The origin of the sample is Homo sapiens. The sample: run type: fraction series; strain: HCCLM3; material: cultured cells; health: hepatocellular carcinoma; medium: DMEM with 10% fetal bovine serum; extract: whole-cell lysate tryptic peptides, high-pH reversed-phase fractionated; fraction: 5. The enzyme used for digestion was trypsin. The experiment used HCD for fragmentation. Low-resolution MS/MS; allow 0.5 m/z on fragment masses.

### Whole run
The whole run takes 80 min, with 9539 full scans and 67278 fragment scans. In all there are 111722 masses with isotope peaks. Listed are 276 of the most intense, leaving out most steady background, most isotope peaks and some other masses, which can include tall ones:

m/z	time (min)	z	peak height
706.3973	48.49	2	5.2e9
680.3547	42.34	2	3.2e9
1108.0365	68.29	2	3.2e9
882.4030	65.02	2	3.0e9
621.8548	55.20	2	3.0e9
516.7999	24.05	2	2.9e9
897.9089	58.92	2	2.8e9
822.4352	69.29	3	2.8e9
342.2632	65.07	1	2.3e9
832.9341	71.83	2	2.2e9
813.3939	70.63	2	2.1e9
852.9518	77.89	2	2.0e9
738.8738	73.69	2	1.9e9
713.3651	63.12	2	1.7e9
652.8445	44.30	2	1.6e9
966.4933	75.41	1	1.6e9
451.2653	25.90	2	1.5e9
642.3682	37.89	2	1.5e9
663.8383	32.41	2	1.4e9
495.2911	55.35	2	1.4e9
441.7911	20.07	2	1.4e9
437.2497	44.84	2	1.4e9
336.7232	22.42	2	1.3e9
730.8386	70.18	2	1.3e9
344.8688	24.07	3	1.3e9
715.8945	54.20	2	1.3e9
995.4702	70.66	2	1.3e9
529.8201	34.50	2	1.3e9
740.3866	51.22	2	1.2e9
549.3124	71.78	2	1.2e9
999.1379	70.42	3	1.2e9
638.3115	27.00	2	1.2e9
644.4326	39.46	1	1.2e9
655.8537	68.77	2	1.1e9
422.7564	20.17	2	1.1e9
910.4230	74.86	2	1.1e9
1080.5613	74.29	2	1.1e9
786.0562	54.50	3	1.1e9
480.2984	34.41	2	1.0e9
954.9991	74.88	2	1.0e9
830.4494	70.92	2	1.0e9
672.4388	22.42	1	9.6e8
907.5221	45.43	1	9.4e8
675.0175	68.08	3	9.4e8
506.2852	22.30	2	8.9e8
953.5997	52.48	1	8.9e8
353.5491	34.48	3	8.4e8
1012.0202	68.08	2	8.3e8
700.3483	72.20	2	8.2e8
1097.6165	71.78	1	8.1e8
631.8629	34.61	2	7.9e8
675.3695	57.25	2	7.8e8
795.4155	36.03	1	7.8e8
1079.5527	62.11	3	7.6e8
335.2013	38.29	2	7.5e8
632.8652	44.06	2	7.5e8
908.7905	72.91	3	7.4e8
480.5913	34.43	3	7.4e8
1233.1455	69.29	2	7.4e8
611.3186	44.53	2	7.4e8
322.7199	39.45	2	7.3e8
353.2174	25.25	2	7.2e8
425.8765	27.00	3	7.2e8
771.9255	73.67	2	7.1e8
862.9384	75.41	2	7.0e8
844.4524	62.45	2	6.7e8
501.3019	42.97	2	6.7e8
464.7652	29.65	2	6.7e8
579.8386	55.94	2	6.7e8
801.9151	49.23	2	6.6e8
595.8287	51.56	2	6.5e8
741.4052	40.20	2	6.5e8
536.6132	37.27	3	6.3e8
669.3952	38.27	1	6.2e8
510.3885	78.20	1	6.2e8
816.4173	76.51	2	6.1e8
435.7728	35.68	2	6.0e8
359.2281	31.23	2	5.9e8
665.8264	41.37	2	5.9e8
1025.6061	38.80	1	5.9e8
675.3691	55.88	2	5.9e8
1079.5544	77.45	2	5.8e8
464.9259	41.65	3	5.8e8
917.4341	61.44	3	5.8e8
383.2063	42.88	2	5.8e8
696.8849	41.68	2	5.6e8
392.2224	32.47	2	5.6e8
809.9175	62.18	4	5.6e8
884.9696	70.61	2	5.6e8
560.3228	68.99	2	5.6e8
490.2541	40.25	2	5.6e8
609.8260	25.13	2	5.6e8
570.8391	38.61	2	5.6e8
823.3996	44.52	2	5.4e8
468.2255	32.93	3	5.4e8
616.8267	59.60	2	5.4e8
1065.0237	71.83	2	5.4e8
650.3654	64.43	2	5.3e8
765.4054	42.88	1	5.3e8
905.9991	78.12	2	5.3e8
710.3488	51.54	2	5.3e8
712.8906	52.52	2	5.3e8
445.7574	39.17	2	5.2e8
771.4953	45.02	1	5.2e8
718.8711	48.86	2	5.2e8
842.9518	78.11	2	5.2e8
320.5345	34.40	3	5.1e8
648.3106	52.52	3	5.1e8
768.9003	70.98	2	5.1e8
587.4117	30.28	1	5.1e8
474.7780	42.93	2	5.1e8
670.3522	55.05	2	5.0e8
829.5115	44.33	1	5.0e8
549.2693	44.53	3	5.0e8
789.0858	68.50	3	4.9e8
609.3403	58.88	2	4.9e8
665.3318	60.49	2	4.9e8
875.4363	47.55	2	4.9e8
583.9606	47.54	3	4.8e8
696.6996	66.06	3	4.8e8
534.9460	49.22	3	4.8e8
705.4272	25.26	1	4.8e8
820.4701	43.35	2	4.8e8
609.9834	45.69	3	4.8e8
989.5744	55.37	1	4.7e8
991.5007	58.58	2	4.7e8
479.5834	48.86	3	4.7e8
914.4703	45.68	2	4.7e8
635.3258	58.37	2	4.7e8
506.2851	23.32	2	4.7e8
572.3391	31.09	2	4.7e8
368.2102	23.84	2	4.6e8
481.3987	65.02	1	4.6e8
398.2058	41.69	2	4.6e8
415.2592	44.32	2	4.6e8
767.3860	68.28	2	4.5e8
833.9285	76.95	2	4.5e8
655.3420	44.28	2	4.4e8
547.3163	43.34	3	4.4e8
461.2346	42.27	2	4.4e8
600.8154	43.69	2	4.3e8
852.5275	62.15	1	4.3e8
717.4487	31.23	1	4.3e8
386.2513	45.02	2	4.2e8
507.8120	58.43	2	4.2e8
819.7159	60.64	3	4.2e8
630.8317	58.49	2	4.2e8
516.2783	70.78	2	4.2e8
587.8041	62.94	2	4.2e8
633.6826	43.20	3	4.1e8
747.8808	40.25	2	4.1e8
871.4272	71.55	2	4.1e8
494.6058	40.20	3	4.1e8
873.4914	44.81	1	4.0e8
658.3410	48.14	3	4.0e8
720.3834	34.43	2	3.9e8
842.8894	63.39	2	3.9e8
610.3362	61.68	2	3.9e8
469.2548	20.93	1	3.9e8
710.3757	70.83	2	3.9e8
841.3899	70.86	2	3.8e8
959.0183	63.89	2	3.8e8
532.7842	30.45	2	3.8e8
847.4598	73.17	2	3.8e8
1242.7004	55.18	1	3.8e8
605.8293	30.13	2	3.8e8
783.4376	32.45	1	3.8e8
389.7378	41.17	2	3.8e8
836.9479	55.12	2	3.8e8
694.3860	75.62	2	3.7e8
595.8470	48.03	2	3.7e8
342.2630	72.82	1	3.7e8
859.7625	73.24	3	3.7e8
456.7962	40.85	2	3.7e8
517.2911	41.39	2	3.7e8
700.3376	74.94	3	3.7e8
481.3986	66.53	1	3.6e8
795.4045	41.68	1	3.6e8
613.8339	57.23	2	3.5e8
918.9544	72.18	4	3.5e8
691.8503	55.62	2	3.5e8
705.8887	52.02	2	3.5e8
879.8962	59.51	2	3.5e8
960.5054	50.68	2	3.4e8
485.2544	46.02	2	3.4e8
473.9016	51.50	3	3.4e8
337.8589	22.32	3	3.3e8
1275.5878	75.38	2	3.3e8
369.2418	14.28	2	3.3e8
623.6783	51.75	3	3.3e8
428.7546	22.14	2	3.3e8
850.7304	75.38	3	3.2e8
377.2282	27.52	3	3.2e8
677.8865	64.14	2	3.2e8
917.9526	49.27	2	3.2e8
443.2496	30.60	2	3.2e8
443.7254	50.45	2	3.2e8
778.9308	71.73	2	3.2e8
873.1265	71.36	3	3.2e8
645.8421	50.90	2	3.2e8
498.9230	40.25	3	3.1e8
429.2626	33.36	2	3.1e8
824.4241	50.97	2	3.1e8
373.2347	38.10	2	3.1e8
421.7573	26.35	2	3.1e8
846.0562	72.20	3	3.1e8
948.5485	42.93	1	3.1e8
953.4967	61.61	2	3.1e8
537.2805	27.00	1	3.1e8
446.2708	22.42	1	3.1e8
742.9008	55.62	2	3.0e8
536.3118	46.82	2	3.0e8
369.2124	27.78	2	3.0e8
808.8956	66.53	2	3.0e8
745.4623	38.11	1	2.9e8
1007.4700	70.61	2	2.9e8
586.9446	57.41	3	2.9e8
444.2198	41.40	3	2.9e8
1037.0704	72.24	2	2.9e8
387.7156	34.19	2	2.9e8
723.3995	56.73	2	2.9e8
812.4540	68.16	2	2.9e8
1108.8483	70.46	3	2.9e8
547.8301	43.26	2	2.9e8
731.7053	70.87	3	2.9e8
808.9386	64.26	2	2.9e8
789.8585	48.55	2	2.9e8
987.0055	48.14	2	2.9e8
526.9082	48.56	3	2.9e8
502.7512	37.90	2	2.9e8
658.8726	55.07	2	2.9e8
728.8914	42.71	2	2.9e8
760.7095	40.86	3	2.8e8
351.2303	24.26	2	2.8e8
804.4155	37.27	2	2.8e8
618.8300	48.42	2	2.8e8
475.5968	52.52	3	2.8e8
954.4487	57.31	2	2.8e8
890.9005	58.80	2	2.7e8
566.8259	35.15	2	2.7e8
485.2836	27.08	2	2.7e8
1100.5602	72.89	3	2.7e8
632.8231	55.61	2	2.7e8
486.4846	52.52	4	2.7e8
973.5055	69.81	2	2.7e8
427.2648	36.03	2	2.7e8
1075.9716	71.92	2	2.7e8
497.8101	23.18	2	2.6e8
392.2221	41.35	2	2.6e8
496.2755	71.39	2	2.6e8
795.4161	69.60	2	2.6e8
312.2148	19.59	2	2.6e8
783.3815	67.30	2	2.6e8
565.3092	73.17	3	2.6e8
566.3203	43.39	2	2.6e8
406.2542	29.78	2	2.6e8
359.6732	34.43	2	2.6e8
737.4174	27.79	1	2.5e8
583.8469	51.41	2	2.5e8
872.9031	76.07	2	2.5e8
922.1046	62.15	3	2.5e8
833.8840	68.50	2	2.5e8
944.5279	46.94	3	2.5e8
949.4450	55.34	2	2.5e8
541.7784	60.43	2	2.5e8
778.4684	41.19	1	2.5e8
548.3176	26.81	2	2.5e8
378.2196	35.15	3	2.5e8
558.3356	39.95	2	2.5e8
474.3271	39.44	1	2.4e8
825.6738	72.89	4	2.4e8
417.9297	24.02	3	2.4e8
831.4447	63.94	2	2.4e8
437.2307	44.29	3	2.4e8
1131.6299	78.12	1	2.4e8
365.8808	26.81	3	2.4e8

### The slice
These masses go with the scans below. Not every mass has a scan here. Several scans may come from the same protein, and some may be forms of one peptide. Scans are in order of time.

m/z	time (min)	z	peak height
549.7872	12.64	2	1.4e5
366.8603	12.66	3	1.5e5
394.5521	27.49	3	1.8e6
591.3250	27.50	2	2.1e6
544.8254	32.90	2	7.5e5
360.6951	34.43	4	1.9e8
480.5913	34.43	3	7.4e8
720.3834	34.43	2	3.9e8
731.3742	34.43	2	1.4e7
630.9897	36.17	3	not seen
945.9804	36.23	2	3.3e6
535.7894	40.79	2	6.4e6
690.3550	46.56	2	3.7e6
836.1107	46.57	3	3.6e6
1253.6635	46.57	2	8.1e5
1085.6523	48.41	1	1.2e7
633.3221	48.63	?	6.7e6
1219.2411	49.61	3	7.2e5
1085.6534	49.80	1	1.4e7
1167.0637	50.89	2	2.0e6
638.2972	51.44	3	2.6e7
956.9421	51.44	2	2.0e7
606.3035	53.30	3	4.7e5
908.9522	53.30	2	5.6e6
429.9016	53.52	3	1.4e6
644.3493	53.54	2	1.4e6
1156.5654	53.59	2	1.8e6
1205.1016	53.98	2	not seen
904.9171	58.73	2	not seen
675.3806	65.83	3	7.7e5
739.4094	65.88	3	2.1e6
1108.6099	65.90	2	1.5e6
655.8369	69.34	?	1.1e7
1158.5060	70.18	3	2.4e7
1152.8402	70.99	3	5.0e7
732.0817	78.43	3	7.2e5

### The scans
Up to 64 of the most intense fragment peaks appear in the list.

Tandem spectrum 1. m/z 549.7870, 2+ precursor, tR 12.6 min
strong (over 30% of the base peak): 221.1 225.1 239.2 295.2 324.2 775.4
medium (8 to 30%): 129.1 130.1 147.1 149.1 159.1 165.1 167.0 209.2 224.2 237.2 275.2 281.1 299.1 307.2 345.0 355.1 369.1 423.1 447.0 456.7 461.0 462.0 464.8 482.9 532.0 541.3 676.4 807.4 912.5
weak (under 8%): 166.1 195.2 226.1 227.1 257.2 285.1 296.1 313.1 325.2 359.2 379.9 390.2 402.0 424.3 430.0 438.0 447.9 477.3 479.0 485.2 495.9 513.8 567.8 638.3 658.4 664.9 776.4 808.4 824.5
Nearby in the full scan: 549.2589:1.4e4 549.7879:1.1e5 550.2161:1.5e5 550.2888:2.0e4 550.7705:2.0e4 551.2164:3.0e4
Matched peaks: 147.1 y1 +K, 275.2 y2 +K, 390.2 y3 +D, 676.4 y6 +ANT, 775.4 y7 +V, 912.5 y8 +H, 456.7 y8 2+, 324.2 b2 +WH, 423.1 b3 +V, 824.5 b7, 129.1 y1-H2O, 257.2 y2-H2O, 658.4 y6-H2O, 307.2 b2-NH3, 807.4 b7-NH3, 424.3 b3 isotope, 776.4 y7 isotope, 808.4 b7-NH3 isotope
Likeliest peptide: WHVANTDKK, confident, 99%

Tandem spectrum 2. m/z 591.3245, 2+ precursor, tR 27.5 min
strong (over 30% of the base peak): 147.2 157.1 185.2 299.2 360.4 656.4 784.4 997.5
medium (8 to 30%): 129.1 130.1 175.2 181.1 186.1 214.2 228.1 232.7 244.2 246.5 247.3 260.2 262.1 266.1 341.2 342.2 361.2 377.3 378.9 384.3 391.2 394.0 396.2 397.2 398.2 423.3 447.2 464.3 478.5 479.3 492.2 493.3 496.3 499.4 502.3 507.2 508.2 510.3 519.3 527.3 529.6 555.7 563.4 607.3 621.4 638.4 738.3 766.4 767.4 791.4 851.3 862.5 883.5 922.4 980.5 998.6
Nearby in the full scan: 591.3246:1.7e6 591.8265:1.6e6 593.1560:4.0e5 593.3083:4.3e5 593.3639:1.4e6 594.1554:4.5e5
Matched peaks: 147.2 y1 +K, 260.2 y2 +L, 391.2 y3 +M, 519.3 y4 +Q, 656.4 y5 +H, 784.4 y6 +Q, 883.5 y7 +V, 997.5 y8 +N, 499.4 y8 2+, 185.2 b2 +AL, 299.2 b3 +N, 398.2 b4 +V, 791.4 b7 +QHQ, 922.4 b8 +M, 129.1 y1-H2O, 502.3 y4-NH3, 767.4 y6-NH3, 980.5 y8-NH3, 157.1 a2, 998.6 y8 isotope
Likeliest peptide: ALNVQHQMLK, confident, 99%

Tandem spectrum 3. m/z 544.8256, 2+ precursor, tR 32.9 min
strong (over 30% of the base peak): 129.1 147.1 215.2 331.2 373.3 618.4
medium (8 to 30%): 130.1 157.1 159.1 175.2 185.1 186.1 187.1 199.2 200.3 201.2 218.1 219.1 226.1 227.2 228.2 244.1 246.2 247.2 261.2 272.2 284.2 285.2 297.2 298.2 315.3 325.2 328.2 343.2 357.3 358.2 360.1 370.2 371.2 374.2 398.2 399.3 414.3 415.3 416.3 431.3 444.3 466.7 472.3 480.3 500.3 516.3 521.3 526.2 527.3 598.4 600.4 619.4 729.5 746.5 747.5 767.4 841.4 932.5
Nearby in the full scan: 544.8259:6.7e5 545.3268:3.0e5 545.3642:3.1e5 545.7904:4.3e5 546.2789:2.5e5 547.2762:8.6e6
Matched peaks: 147.1 y1 +K, 246.2 y2 +V, 374.2 y3 +Q, 521.3 y4 +F, 618.4 y5 +P, 746.5 y6 +K, 932.5 y8 +SV, 466.7 y8 2+, 516.3 y9 2+ +V, 157.1 b2 +GV, 244.1 b3 +S, 343.2 b4 +V, 357.3 y3-NH3, 226.1 b3-H2O, 325.2 b4-H2O, 129.1 a2, 315.3 a4, 619.4 y5 isotope, 747.5 y6 isotope
Likeliest peptide: GVSVKPFQVK, confident, 99%

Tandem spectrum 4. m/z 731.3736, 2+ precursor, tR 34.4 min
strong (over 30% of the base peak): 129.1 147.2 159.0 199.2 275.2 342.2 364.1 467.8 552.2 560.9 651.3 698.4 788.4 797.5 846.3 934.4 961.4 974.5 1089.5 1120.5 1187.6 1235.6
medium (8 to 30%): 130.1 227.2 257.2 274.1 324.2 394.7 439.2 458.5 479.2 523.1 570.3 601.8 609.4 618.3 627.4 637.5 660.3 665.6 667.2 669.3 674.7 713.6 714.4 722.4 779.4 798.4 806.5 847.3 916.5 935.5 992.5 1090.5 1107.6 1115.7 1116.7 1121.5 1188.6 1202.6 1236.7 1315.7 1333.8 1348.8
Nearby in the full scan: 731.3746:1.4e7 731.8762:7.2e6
Compared with scan 1, the neutral mass is about 363.17 Da heavier. Shared peaks include scan 1's y1 and y2. Moved by the same mass: scan 1's b7 to 1187.6 (b10 here).
Matched peaks: 147.2 y1 +K, 275.2 y2 +K, 627.4 y5 +NTD[Cation:Na], 698.4 y6 +A, 797.5 y7 +V, 934.4 y8 +H, 467.8 y8 2+, 1120.5 y9 +W, 560.9 y9 2+, 1235.6 y10 +D, 618.3 y10 2+, 1348.8 y11 +L, 227.2 b2 +IL, 342.2 b3 +D, 1187.6 b10, 1315.7 b11 +K, 129.1 y1-H2O, 257.2 y2-H2O, 916.5 y8-H2O, 324.2 b3-H2O, 199.2 a2, 609.4 y5-H2O or y10-H2O 2+, 722.4 parent-H2O 2+, 159.0 immonium W, 798.4 y7 isotope, 935.5 y8 isotope, 1121.5 y9 isotope, 1188.6 b10 isotope, 1236.7 y10 isotope
Likeliest peptide: ILDWHVANTDKK with a sodium ion in place of a proton (+21.982 Da); the site is not settled, probable, 90%

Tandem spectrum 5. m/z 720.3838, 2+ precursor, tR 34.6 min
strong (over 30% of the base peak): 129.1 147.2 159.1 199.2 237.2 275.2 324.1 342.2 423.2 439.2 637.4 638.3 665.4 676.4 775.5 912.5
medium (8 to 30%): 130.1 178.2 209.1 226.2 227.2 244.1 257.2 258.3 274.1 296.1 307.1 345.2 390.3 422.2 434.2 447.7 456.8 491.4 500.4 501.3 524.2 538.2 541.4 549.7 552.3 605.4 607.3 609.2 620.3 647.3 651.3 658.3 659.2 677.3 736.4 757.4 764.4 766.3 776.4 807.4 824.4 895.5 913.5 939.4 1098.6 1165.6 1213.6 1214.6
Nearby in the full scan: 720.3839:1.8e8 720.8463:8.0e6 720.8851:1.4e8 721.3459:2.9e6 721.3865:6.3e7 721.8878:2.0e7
Against scan 4, the neutral mass is about 21.98 Da lighter. The peaks in common include scan 4's b2, b3, y1 and y2. Shifted by that mass: that scan's b10 to 1165.6, y5 to 605.4, y6 to 676.4, y7 to 775.5, y8 to 912.5.
Matched peaks: 147.2 y1 +K, 275.2 y2 +K, 390.3 y3 +D, 491.4 y4 +T, 605.4 y5 +N, 676.4 y6 +A, 775.5 y7 +V, 912.5 y8 +H, 456.8 y8 2+, 1098.6 y9 +W, 1213.6 y10 +D, 607.3 y10 2+, 227.2 b2 +IL, 342.2 b3 +D, 665.4 b5 +WH, 764.4 b6 +V, 1165.6 b10, 129.1 y1-H2O, 257.2 y2-H2O, 757.4 y7-H2O, 895.5 y8-NH3, 209.1 b2-H2O, 324.1 b3-H2O, 647.3 b5-H2O, 199.2 a2, 500.4 a4, 637.4 a5, 736.4 a6, 159.1 immonium W, 677.3 y6 isotope, 776.4 y7 isotope, 913.5 y8 isotope, 1214.6 y10 isotope
Likeliest peptide: ILDWHVANTDKK, confident, 99%

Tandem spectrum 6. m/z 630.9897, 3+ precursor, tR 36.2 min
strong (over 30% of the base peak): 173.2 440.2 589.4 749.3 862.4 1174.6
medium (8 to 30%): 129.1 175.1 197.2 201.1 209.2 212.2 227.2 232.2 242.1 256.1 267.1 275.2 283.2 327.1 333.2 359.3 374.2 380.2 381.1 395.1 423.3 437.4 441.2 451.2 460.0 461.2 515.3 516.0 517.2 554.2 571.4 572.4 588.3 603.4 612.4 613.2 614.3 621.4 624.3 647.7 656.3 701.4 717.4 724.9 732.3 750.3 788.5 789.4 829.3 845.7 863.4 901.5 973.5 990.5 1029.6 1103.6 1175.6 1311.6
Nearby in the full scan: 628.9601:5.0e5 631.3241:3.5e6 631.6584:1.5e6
Matched peaks: 175.1 y1 +R, 232.2 y2 +G, 333.2 y3 +T, 461.2 y4 +Q, 589.4 y5 +Q, 749.3 y6 +C[Carbamidomethyl], 862.4 y7 +L, 990.5 y8 +Q, 1103.6 y9 +L, 1174.6 y10 +A, 1311.6 y11 +H, 656.3 y11 2+, 724.9 y12 2+ +H, 201.1 b2 +SL, 717.4 b6, 359.3 b6 2+, 788.5 b7 +A, 901.5 b8 +L, 451.2 b8 2+, 1029.6 b9 +Q, 515.3 b9 2+, 554.2 b14 3+, 732.3 y6-NH3, 173.2 a2, 750.3 y6 isotope, 863.4 y7 isotope, 1175.6 y10 isotope
Likeliest peptide: SLLEHHALQLC[Carbamidomethyl]QQTGR, confident, 99%

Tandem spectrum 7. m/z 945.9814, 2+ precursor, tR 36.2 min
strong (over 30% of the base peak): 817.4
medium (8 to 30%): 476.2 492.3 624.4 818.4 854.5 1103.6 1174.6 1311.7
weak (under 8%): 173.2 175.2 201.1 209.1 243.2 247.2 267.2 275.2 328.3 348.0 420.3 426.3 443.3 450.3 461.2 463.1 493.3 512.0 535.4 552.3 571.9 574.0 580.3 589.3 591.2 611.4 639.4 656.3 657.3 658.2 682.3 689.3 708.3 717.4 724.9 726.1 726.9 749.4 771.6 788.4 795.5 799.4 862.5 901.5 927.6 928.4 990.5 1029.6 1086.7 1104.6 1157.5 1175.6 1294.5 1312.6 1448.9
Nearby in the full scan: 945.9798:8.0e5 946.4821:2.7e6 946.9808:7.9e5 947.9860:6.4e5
The same neutral mass as scan 6, in a different charge state and at about the same time. Shared peaks include scan 6's y5, y6, y7, y8, y9, y10, y11 and y12 2+.
Matched peaks: 175.2 y1 +R, 461.2 y4 +QTG, 589.3 y5 +Q, 749.4 y6 +C[Carbamidomethyl], 862.5 y7 +L, 990.5 y8 +Q, 1103.6 y9 +L, 1174.6 y10 +A, 1311.7 y11 +H, 1448.9 y12 +H, 724.9 y12 2+, 201.1 b2 +SL, 580.3 b5 +LEH, 717.4 b6 +H, 788.4 b7 +A, 901.5 b8 +L, 1029.6 b9 +Q, 1086.7 y9-NH3, 173.2 a2, 689.3 a6, 1104.6 y9 isotope, 1175.6 y10 isotope, 1312.6 y11 isotope
Likeliest peptide: SLLEHHALQLC[Carbamidomethyl]QQTGR, confident, 99%

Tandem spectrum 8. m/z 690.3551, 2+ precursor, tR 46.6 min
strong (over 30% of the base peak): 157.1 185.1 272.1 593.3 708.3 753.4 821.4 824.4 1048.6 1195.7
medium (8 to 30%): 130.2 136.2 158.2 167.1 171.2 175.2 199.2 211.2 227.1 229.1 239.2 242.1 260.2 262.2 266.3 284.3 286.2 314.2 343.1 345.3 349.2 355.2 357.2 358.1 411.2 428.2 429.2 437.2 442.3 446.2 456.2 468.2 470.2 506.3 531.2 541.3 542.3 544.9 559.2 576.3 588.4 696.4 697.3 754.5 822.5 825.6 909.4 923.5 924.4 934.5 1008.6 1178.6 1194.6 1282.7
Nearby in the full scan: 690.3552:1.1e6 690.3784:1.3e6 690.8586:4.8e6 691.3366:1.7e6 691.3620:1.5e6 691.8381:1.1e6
Matched peaks: 175.2 y1 +R, 272.1 y2 +P, 506.3 y4 +PH, 593.3 y5 +S, 708.3 y6 +D, 821.4 y7 +L, 934.5 y8 +L, 1048.6 y9 +N, 1195.7 y10 +F, 1282.7 y11 +S, 185.1 b2 +PS, 446.2 b4 +FN, 559.2 b5 +L, 576.3 y5-NH3, 1178.6 y10-NH3, 167.1 b2-H2O, 314.2 b3-H2O, 428.2 b4-H2O, 429.2 b4-NH3, 541.3 b5-H2O, 542.3 b5-NH3, 157.1 a2, 531.2 a5, 822.5 y7 isotope
Likeliest peptide: PSFNLLDSPHPR, confident, 99%

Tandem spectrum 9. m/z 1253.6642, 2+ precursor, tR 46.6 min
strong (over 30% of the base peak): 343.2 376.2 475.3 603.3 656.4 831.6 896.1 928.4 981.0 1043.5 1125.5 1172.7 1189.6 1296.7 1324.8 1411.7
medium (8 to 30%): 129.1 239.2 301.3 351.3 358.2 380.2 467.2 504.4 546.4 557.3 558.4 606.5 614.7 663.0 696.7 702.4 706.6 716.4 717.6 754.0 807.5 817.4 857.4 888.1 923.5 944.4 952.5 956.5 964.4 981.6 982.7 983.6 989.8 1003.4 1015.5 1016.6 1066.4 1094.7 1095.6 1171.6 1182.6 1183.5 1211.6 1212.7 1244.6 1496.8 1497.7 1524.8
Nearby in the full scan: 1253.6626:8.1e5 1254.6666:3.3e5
Matched peaks: 376.2 y4, 475.3 y5 +V, 546.4 y6 +A, 603.3 y7 +G, 716.4 y8 +I, 1095.6 y11 +IHE, 1182.6 y12 +S, 343.2 b3 +SVR, 656.4 b6 +PTD, 857.4 b8 +SN, 956.5 b9 +V, 1043.5 b10 +S, 1211.6 b12 +PA, 606.5 b12 2+, 1324.8 b13 +I, 663.0 b13 2+, 1411.7 b14 +S, 1524.8 b15 +I, 831.6 b16 2+ +H, 896.1 b17 2+ +E, 952.5 b18 2+ +I, 981.0 b19 2+ +G, 1016.6 b20 2+ +A, 1094.7 b22 2+ +VG, 129.1 y1-H2O, 301.3 y3-H2O, 358.2 y4-H2O, 1015.5 a10, 1496.8 a15, 1244.6 parent-H2O 2+, 1183.5 y12 isotope, 1212.7 b12 isotope
Likeliest peptide: SVRPTDSNVSPAISIHEIGAVGATK, confident, 99%

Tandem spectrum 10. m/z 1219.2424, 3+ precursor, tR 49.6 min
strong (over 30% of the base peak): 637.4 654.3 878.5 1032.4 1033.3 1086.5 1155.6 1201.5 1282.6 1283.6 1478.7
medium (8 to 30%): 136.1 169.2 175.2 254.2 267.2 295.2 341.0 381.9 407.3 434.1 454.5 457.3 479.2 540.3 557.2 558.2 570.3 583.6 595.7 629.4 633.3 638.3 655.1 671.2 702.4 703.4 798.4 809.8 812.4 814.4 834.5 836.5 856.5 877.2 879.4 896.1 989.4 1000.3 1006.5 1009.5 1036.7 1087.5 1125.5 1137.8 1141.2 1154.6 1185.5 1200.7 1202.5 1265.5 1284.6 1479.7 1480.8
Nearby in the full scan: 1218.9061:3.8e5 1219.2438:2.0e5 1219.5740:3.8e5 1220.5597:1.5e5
Matched peaks: 175.2 y1 +R, 1125.5 y9, 1201.5 y21 2+, 1265.5 y22 2+ +E, 557.2 b5, 540.3 b5-NH3
Likeliest peptide: EQLEGVNRSIEEVEADM[Oxidation]KTLGVSFVQAESEC[Carbamidomethyl]R, possible, 55%

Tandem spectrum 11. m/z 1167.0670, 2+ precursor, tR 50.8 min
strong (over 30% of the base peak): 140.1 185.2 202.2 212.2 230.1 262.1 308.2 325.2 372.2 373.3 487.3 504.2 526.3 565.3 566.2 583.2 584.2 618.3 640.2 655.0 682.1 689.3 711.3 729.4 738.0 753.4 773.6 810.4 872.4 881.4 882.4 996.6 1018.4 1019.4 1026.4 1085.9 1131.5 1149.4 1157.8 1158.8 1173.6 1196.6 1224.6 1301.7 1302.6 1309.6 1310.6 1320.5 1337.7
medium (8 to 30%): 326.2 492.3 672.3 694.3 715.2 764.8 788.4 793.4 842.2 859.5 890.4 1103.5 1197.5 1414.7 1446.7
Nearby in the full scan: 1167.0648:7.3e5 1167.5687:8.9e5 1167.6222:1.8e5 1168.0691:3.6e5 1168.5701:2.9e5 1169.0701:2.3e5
Matched peaks: nothing assigned
Likeliest peptide: none found

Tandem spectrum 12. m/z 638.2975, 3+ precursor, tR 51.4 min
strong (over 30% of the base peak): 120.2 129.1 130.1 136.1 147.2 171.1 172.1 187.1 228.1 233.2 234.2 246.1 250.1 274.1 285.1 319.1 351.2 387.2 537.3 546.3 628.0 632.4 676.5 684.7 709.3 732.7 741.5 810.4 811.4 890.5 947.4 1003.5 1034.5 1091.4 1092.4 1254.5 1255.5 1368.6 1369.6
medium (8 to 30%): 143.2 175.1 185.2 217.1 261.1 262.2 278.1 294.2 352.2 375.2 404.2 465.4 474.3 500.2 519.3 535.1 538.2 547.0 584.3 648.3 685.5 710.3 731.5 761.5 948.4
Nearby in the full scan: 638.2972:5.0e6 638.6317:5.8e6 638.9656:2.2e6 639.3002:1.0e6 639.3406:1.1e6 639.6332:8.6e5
Matched peaks: 147.2 y1 +K, 294.2 y2 +F, 351.2 y3 +G, 537.3 y5 +AD, 709.3 y7 +GD, 810.4 y8 +T, 947.4 y9 +H, 474.3 y9 2+, 1034.5 y10 +S, 1091.4 y11 +G, 546.3 y11 2+, 1254.5 y12 +Y, 628.0 y12 2+, 1368.6 y13 +N, 684.7 y13 2+, 741.5 y14 2+ +L, 171.1 b2 +IG, 285.1 b3 +N, 129.1 y1-H2O, 519.3 y5-H2O, 465.4 y9-H2O 2+, 404.2 a4, 143.2 a2 or b3 2+, 632.4 parent-H2O 3+, 120.2 immonium F, 136.1 immonium Y, 352.2 y3 isotope, 538.2 y5 isotope, 710.3 y7 isotope, 811.4 y8 isotope, 948.4 y9 isotope, 1092.4 y11 isotope, 1255.5 y12 isotope, 1369.6 y13 isotope
Likeliest peptide: IGNFLNYGSHTGDADGFK, confident, 99%

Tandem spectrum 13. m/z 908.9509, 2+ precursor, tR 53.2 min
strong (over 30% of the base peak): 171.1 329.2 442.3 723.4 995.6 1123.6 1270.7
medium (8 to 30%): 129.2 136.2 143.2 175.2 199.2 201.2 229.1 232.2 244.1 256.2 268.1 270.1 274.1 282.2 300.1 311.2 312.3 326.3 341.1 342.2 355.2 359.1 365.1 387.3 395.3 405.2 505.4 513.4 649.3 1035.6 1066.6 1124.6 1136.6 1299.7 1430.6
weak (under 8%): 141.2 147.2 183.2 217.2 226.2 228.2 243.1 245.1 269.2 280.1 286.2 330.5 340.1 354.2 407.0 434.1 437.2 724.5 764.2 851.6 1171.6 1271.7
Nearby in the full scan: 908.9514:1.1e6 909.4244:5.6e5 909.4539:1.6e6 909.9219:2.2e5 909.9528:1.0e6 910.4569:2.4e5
Matched peaks: 175.2 y1 +R, 232.2 y2 +G, 329.2 y3 +P, 442.3 y4 +L, 513.4 y5 +A, 723.4 y7 +PL, 851.6 y8 +Q, 995.6 y10 +SG, 1066.6 y11 +A, 1123.6 y12 +G, 1270.7 y13 +F, 1430.6 y14 +C[Carbamidomethyl], 171.1 b2 +AV, 300.1 b3 +E, 387.3 b4 +S, 311.2 y3-H2O, 312.3 y3-NH3, 282.2 b3-H2O, 143.2 a2, 359.1 a4, 724.5 y7 isotope, 1124.6 y12 isotope, 1271.7 y13 isotope
Likeliest peptide: AVESC[Carbamidomethyl]FGASGQPLALPGR, confident, 99%

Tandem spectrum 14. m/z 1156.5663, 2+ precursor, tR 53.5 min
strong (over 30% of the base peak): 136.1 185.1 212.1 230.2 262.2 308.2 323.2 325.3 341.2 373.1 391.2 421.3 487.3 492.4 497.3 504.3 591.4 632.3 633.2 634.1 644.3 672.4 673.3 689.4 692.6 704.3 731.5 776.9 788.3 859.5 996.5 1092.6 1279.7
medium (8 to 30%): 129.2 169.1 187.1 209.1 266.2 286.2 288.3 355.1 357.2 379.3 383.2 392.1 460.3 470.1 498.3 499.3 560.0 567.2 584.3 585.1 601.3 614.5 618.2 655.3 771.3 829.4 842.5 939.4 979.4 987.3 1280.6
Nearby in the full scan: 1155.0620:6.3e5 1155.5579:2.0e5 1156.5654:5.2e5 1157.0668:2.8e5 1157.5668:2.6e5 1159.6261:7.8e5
Matched peaks: 262.2 y2 +DK, 504.3 y4 +NQ, 618.2 y5 +N, 689.4 y6 +A, 788.3 y7 +V, 859.5 y8 +A, 996.5 y9 +H, 1279.7 y12 +GLI, 230.2 b2 +QT, 129.2 y1-H2O, 601.3 y5-NH3, 771.3 y7-NH3, 842.5 y8-NH3, 979.4 y9-NH3, 212.1 b2-H2O, 325.3 b3-H2O, 383.2 b4-NH3, 497.3 b5-H2O, 584.3 b6-H2O, 1092.6 y21 2+ or y10-NH3, 1280.6 y12 isotope
Likeliest peptide: QTIGN[Deamidated]SC[Carbamidomethyl]GTIGLIHAVANNQDK, likely, 75%

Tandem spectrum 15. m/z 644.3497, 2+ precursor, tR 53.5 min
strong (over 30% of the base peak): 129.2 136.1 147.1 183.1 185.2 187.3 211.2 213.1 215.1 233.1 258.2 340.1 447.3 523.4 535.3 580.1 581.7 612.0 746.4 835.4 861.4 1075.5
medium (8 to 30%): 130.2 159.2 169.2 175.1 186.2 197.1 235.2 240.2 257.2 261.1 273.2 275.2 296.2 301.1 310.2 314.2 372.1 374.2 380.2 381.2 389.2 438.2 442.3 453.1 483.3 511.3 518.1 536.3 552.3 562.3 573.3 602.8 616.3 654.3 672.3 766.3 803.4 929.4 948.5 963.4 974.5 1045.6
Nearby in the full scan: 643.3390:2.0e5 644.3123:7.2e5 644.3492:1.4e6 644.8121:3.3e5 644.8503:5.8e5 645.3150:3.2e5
Matched peaks: 147.1 y1 +K, 310.2 y2 +Y, 447.3 y3 +H, 562.3 y4 +D, 746.4 y6 +AL, 861.4 y7 +D, 974.5 y8 +L, 1075.5 y9 +T, 213.1 b2 +VL, 314.2 b3 +T, 129.2 y1-H2O, 296.2 b3-H2O, 185.2 a2, 136.1 immonium Y
Likeliest peptide: VLTLDALDHYK, confident, 99%

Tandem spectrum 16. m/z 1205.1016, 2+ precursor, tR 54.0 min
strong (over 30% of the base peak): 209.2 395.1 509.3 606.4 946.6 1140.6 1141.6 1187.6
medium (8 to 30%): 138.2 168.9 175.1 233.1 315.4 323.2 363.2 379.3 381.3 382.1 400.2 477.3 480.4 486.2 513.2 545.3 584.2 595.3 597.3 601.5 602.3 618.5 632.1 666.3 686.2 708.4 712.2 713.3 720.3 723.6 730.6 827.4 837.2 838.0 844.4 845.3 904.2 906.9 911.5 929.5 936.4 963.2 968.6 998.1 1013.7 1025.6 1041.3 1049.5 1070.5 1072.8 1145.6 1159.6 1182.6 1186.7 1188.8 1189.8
Matched peaks: 315.4 y3 +APK, 509.3 y5 +PP, 606.4 y6 +P, 720.3 y7 +N, 946.6 y9 +PE, 209.2 b2 +AH, 395.1 b3 +W, 595.3 b5 +LS, 708.4 b6 +I, 837.2 b7 +E, 1182.6 b10 +GC[Carbamidomethyl]Q, 929.5 y9-NH3, 480.4 a4
Likeliest peptide: AHWLSIEGC[Carbamidomethyl]QPAIPENPPPAPK, confident, 99%

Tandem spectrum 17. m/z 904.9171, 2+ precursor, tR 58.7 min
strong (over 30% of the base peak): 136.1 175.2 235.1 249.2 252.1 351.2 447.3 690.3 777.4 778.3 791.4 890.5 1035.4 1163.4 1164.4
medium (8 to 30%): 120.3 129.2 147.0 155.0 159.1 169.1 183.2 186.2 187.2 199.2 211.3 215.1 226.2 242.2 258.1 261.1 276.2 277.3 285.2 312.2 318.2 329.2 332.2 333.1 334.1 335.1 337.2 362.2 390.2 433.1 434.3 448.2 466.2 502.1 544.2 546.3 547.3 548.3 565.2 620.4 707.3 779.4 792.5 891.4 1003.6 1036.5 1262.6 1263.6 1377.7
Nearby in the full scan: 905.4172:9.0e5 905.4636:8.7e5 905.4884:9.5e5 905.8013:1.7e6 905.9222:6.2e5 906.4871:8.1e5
Matched peaks: 175.2 y1 +R, 335.1 y2 +C[Carbamidomethyl], 434.3 y3 +V, 620.4 y4 +W, 707.3 y5 +S, 1035.4 y8 +EQA, 1163.4 y9 +Q, 1262.6 y10 +V, 215.1 b2 +VD, 362.2 b3 +F, 433.1 b4 +A, 318.2 y2-NH3, 690.3 y5-NH3, 334.1 a3, 159.1 immonium W, 1036.5 y8 isotope, 1164.4 y9 isotope, 1263.6 y10 isotope
Likeliest peptide: VDFANVQEQASWVC[Carbamidomethyl]R, confident, 99%

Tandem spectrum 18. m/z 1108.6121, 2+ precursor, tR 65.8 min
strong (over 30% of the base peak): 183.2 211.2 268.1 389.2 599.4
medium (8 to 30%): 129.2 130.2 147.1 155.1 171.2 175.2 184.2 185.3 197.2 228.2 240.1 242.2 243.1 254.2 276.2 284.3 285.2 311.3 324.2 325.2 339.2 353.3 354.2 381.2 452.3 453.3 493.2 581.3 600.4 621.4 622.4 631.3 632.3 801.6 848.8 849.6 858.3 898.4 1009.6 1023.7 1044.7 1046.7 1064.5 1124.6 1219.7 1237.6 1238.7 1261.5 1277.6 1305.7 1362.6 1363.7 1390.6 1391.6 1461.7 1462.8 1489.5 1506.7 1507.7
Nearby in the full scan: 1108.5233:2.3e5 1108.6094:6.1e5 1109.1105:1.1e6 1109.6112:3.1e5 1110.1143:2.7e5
Matched peaks: 147.1 y1 +K, 276.2 y2 +E, 389.2 y3 +L, 599.4 y5 +PI, 1064.5 y9, 1305.7 y11 +LQ, 1023.7 y18 2+, 171.2 b2 +IG, 268.1 b3 +P, 381.2 b4 +I, 1390.6 b13, 129.2 y1-H2O, 240.1 a3, 353.3 a4, 581.3 a6 or y5-H2O, 600.4 y5 isotope, 1391.6 b13 isotope
Likeliest peptide: IGPILDNSTLQSEVKPILEK + a sodium ion in place of a proton (+21.982 Da) (site open), probable, 90%

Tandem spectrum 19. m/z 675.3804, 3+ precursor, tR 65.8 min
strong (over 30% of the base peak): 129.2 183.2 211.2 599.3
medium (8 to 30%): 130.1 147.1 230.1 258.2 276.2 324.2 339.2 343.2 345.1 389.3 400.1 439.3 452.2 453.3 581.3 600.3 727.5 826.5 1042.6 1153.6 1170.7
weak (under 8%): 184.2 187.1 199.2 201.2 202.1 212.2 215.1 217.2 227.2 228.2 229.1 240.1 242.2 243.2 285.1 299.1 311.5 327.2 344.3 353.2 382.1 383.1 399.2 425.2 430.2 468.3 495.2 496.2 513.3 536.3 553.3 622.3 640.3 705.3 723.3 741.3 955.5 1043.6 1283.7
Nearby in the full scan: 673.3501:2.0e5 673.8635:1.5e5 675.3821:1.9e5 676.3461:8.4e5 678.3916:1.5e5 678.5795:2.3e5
Relative to scan 18, this peptide measures about 192.09 Da lighter. The peaks in common include scan 18's y1, y2, y3 and y5.
Matched peaks: 147.1 y1 +K, 276.2 y2 +E, 389.3 y3 +L, 599.3 y5 +PI, 727.5 y6 +K, 826.5 y7 +V, 955.5 y8 +E, 1042.6 y9 +S, 1170.7 y10 +Q, 1283.7 y11 +L, 211.2 b2 +PI, 324.2 b3 +L, 439.3 b4 +D, 553.3 b5 +N, 640.3 b6 +S, 741.3 b7 +T, 129.2 y1-H2O, 258.2 y2-H2O, 581.3 y5-H2O, 1153.6 y10-NH3, 536.3 b5-NH3, 622.3 b6-H2O, 723.3 b7-H2O, 183.2 a2, 600.3 y5 isotope, 1043.6 y9 isotope
Likeliest peptide: PILDNSTLQSEVKPILEK, confident, 99%

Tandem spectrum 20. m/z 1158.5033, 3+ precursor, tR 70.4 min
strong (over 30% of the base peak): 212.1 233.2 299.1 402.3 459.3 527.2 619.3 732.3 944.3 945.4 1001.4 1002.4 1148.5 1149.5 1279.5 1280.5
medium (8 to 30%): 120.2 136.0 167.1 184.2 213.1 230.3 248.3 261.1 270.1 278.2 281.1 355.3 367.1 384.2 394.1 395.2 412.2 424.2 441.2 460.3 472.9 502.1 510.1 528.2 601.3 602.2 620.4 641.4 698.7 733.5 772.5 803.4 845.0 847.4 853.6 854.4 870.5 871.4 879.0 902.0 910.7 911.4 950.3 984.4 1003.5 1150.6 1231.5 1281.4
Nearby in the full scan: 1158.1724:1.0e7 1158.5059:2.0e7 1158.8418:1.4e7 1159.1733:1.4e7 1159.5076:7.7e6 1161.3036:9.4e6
Matched peaks: 248.3 y2 +TK, 402.3 y4 +PG, 459.3 y5 +G, 619.3 y6 +C[Carbamidomethyl], 732.3 y7 +I, 847.4 y8 +D, 424.2 y8 2+, 944.3 y9 +P, 472.9 y9 2+, 1001.4 y10 +G, 1148.5 y11 +F, 1279.5 y12 +M, 261.1 b2 +LF, 384.2 y4-H2O, 441.2 y5-H2O, 601.3 y6-H2O, 233.2 a2, 136.0 immonium Y, 460.3 y5 isotope, 620.4 y6 isotope, 733.5 y7 isotope, 945.4 y9 isotope, 1002.4 y10 isotope, 1149.5 y11 isotope, 1280.5 y12 isotope
Likeliest peptide: LFPNSLDQTDM[Oxidation]HGDSEYN[Deamidated]IMFGPDIC[Carbamidomethyl]GPGTK, unlikely, 30%; or LFPNSLDQTDM[Oxidation]HGDSEYNIMFGPDIC[Carbamidomethyl]GPGTK as its M+1 isotope, unlikely, 15%; or LFPN[Deamidated]SLDQTDM[Oxidation]HGDSEYNIMFGPDIC[Carbamidomethyl]GPGTK, unlikely, 15%; or LFPN[Deamidated]SLDQTDMHGDSEYNIM[Oxidation]FGPDIC[Carbamidomethyl]GPGTK, unlikely, 15%

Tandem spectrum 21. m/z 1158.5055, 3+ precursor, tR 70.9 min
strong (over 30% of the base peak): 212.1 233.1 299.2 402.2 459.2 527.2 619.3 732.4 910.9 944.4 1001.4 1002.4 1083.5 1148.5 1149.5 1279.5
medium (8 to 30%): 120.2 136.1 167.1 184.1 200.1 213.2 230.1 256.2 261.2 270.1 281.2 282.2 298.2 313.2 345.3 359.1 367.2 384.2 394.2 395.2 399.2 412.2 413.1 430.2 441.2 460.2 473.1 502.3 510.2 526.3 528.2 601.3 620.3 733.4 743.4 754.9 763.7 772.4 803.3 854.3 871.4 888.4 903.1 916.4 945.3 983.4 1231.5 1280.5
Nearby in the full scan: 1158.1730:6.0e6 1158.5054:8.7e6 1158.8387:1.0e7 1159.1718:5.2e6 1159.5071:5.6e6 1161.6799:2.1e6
Matched peaks: 402.2 y4, 459.2 y5 +G, 619.3 y6 +C[Carbamidomethyl], 732.4 y7 +I, 944.4 y9 +PD, 1001.4 y10 +G, 1148.5 y11 +F, 1279.5 y12 +M, 261.2 b2 +LF, 384.2 y4-H2O, 441.2 y5-H2O, 601.3 y6-H2O, 983.4 y10-H2O, 233.1 a2, 230.1 y2-H2O or y5 2+, 136.1 immonium Y, 460.2 y5 isotope, 620.3 y6 isotope, 733.4 y7 isotope, 945.3 y9 isotope, 1002.4 y10 isotope, 1149.5 y11 isotope, 1280.5 y12 isotope
Likeliest peptide: LFPNSLDQTDM[Oxidation]HGDSEYNIMFGPDIC[Carbamidomethyl]GPGTK as its M+1 isotope, unlikely, 35%; or LFPN[Deamidated]SLDQTDM[Oxidation]HGDSEYNIMFGPDIC[Carbamidomethyl]GPGTK, unlikely, 30%; or LFPN[Deamidated]SLDQTDMHGDSEYNIM[Oxidation]FGPDIC[Carbamidomethyl]GPGTK, unlikely, 20%

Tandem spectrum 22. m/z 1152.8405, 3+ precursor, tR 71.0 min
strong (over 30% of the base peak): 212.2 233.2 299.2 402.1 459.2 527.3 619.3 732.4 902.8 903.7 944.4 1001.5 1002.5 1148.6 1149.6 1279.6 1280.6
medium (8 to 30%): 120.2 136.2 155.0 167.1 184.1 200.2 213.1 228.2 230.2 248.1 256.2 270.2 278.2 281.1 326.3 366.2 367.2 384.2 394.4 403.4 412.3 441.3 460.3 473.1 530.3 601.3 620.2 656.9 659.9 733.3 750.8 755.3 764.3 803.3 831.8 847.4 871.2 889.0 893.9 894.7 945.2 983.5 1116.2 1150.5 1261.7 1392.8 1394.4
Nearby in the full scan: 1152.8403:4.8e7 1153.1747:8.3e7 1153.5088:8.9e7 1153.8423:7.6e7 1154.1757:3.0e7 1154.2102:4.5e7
Matched peaks: 248.1 y2 +TK, 402.1 y4 +PG, 459.2 y5 +G, 619.3 y6 +C[Carbamidomethyl], 732.4 y7 +I, 847.4 y8 +D, 944.4 y9 +P, 1001.5 y10 +G, 1148.6 y11 +F, 1279.6 y12 +M, 394.4 b7 2+, 384.2 y4-H2O, 441.3 y5-H2O, 601.3 y6-H2O, 983.5 y10-H2O, 233.2 a2, 230.2 y5 2+ or y2-H2O, 136.2 immonium Y, 460.3 y5 isotope, 620.2 y6 isotope, 733.3 y7 isotope, 1002.5 y10 isotope, 1149.6 y11 isotope, 1280.6 y12 isotope
Likeliest peptide: LFPNSLDQTDMHGDSEYNIMFGPDIC[Carbamidomethyl]GPGTK, probable, 90%

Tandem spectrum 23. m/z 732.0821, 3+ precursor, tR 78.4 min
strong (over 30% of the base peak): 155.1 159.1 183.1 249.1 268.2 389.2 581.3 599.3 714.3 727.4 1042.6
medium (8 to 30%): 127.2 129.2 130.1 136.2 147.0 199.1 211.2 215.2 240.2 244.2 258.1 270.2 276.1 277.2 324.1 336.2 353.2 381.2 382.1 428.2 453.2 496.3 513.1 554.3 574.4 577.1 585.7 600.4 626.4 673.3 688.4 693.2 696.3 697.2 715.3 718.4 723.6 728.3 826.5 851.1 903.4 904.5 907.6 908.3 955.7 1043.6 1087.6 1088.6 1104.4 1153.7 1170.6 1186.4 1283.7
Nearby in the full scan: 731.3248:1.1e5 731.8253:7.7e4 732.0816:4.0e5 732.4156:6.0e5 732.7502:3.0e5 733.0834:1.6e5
Against scan 18, this peptide measures about 21.99 Da lighter. The peaks in common include scan 18's b3, b4, y1, y2, y3 and y5. Shifted by that mass: that scan's y9 to 1042.6, y11 to 1283.7.
Matched peaks: 147.0 y1 +K, 276.1 y2 +E, 389.2 y3 +L, 599.3 y5 +PI, 727.4 y6 +K, 826.5 y7 +V, 955.7 y8 +E, 1042.6 y9 +S, 1170.6 y10 +Q, 1283.7 y11 +L, 693.2 y12 2+ +T, 851.1 y15 2+ +DNS, 907.6 y16 2+ +L, 268.2 b3 +IGP, 381.2 b4 +I, 903.4 b17 2+, 258.1 y2-H2O, 240.2 a3, 353.2 a4, 581.3 y5-H2O or a6, 600.4 y5 isotope, 728.3 y6 isotope, 1043.6 y9 isotope
Likeliest peptide: IGPILDNSTLQSEVKPILEK, confident, 99%

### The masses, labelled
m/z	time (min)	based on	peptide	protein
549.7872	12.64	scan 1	WHVANTDKK	TALDO1
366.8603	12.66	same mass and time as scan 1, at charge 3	WHVANTDKK	TALDO1
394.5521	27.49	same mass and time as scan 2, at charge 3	ALNVQHQMLK	GOLIM4
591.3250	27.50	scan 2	ALNVQHQMLK	GOLIM4
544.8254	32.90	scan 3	GVSVKPFQVK	TOP2B
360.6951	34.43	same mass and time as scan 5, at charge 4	ILDWHVANTDKK	TALDO1
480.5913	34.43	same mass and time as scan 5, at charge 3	ILDWHVANTDKK	TALDO1
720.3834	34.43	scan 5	ILDWHVANTDKK	TALDO1
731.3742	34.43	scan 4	ILDWHVANTDKK plus a sodium ion in place of a proton (+21.982 Da), site not determined	TALDO1
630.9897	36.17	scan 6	SLLEHHALQLC[Carbamidomethyl]QQTGR	CCDC22
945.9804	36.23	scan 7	SLLEHHALQLC[Carbamidomethyl]QQTGR	CCDC22
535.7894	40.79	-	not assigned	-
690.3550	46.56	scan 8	PSFNLLDSPHPR	PHKA1
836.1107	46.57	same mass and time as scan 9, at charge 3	SVRPTDSNVSPAISIHEIGAVGATK	PHKA1
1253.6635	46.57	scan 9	SVRPTDSNVSPAISIHEIGAVGATK	PHKA1
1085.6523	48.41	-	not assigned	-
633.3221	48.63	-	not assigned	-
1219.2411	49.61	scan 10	EQLEGVNRSIEEVEADM[Oxidation]KTLGVSFVQAESEC[Carbamidomethyl]R (uncertain)	CCDC22, if the peptide is right
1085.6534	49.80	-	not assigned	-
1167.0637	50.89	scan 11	not assigned	-
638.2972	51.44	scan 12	IGNFLNYGSHTGDADGFK	INF2
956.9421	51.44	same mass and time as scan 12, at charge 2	IGNFLNYGSHTGDADGFK	INF2
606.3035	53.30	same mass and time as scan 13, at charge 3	AVESC[Carbamidomethyl]FGASGQPLALPGR	PLEKHF1
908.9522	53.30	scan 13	AVESC[Carbamidomethyl]FGASGQPLALPGR	PLEKHF1
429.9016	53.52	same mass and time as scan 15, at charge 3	VLTLDALDHYK	INF2
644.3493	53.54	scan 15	VLTLDALDHYK	INF2
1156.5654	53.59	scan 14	QTIGN[Deamidated]SC[Carbamidomethyl]GTIGLIHAVANNQDK (uncertain)	UCHL1, if the peptide is right
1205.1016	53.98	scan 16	AHWLSIEGC[Carbamidomethyl]QPAIPENPPPAPK	TAF6
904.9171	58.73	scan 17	VDFANVQEQASWVC[Carbamidomethyl]R	RFX1
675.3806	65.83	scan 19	PILDNSTLQSEVKPILEK	PPP2R1A
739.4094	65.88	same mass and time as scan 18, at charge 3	IGPILDNSTLQSEVKPILEK with a sodium ion in place of a proton (+21.982 Da); the site is not settled	PPP2R1A
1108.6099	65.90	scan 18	IGPILDNSTLQSEVKPILEK and a sodium ion in place of a proton (+21.982 Da), position not fixed by the fragments	PPP2R1A
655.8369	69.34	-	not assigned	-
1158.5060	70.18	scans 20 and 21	LFPNSLDQTDM[Oxidation]HGDSEYNIMFGPDIC[Carbamidomethyl]GPGTK as its M+1 isotope (modification uncertain)	CALR
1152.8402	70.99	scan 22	LFPNSLDQTDMHGDSEYNIMFGPDIC[Carbamidomethyl]GPGTK	CALR
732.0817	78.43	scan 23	IGPILDNSTLQSEVKPILEK	PPP2R1A

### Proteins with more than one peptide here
- Scans 1, 4 and 5: 2 peptides of Transaldolase (TALDO1, P37837). These scans cover residues 193-204 of its 337 residues.
- Scans 8 and 9: 2 peptides of Phosphorylase b kinase regulatory subunit alpha, skeletal muscle isoform (PHKA1, P46020). These scans cover residues 728-739 and 972-996 of its 1223 residues.
- Scans 12 and 15: 2 peptides of Inverted formin-2 (INF2, Q27J81). These scans cover residues 159-169 and 764-781 of its 1249 residues.
- Scans 18, 19 and 23: 2 peptides of Serine/threonine-protein phosphatase 2A 65 kDa regulatory subunit A alpha isoform (PPP2R1A, P30153). These scans cover residues 547-566 of its 589 residues.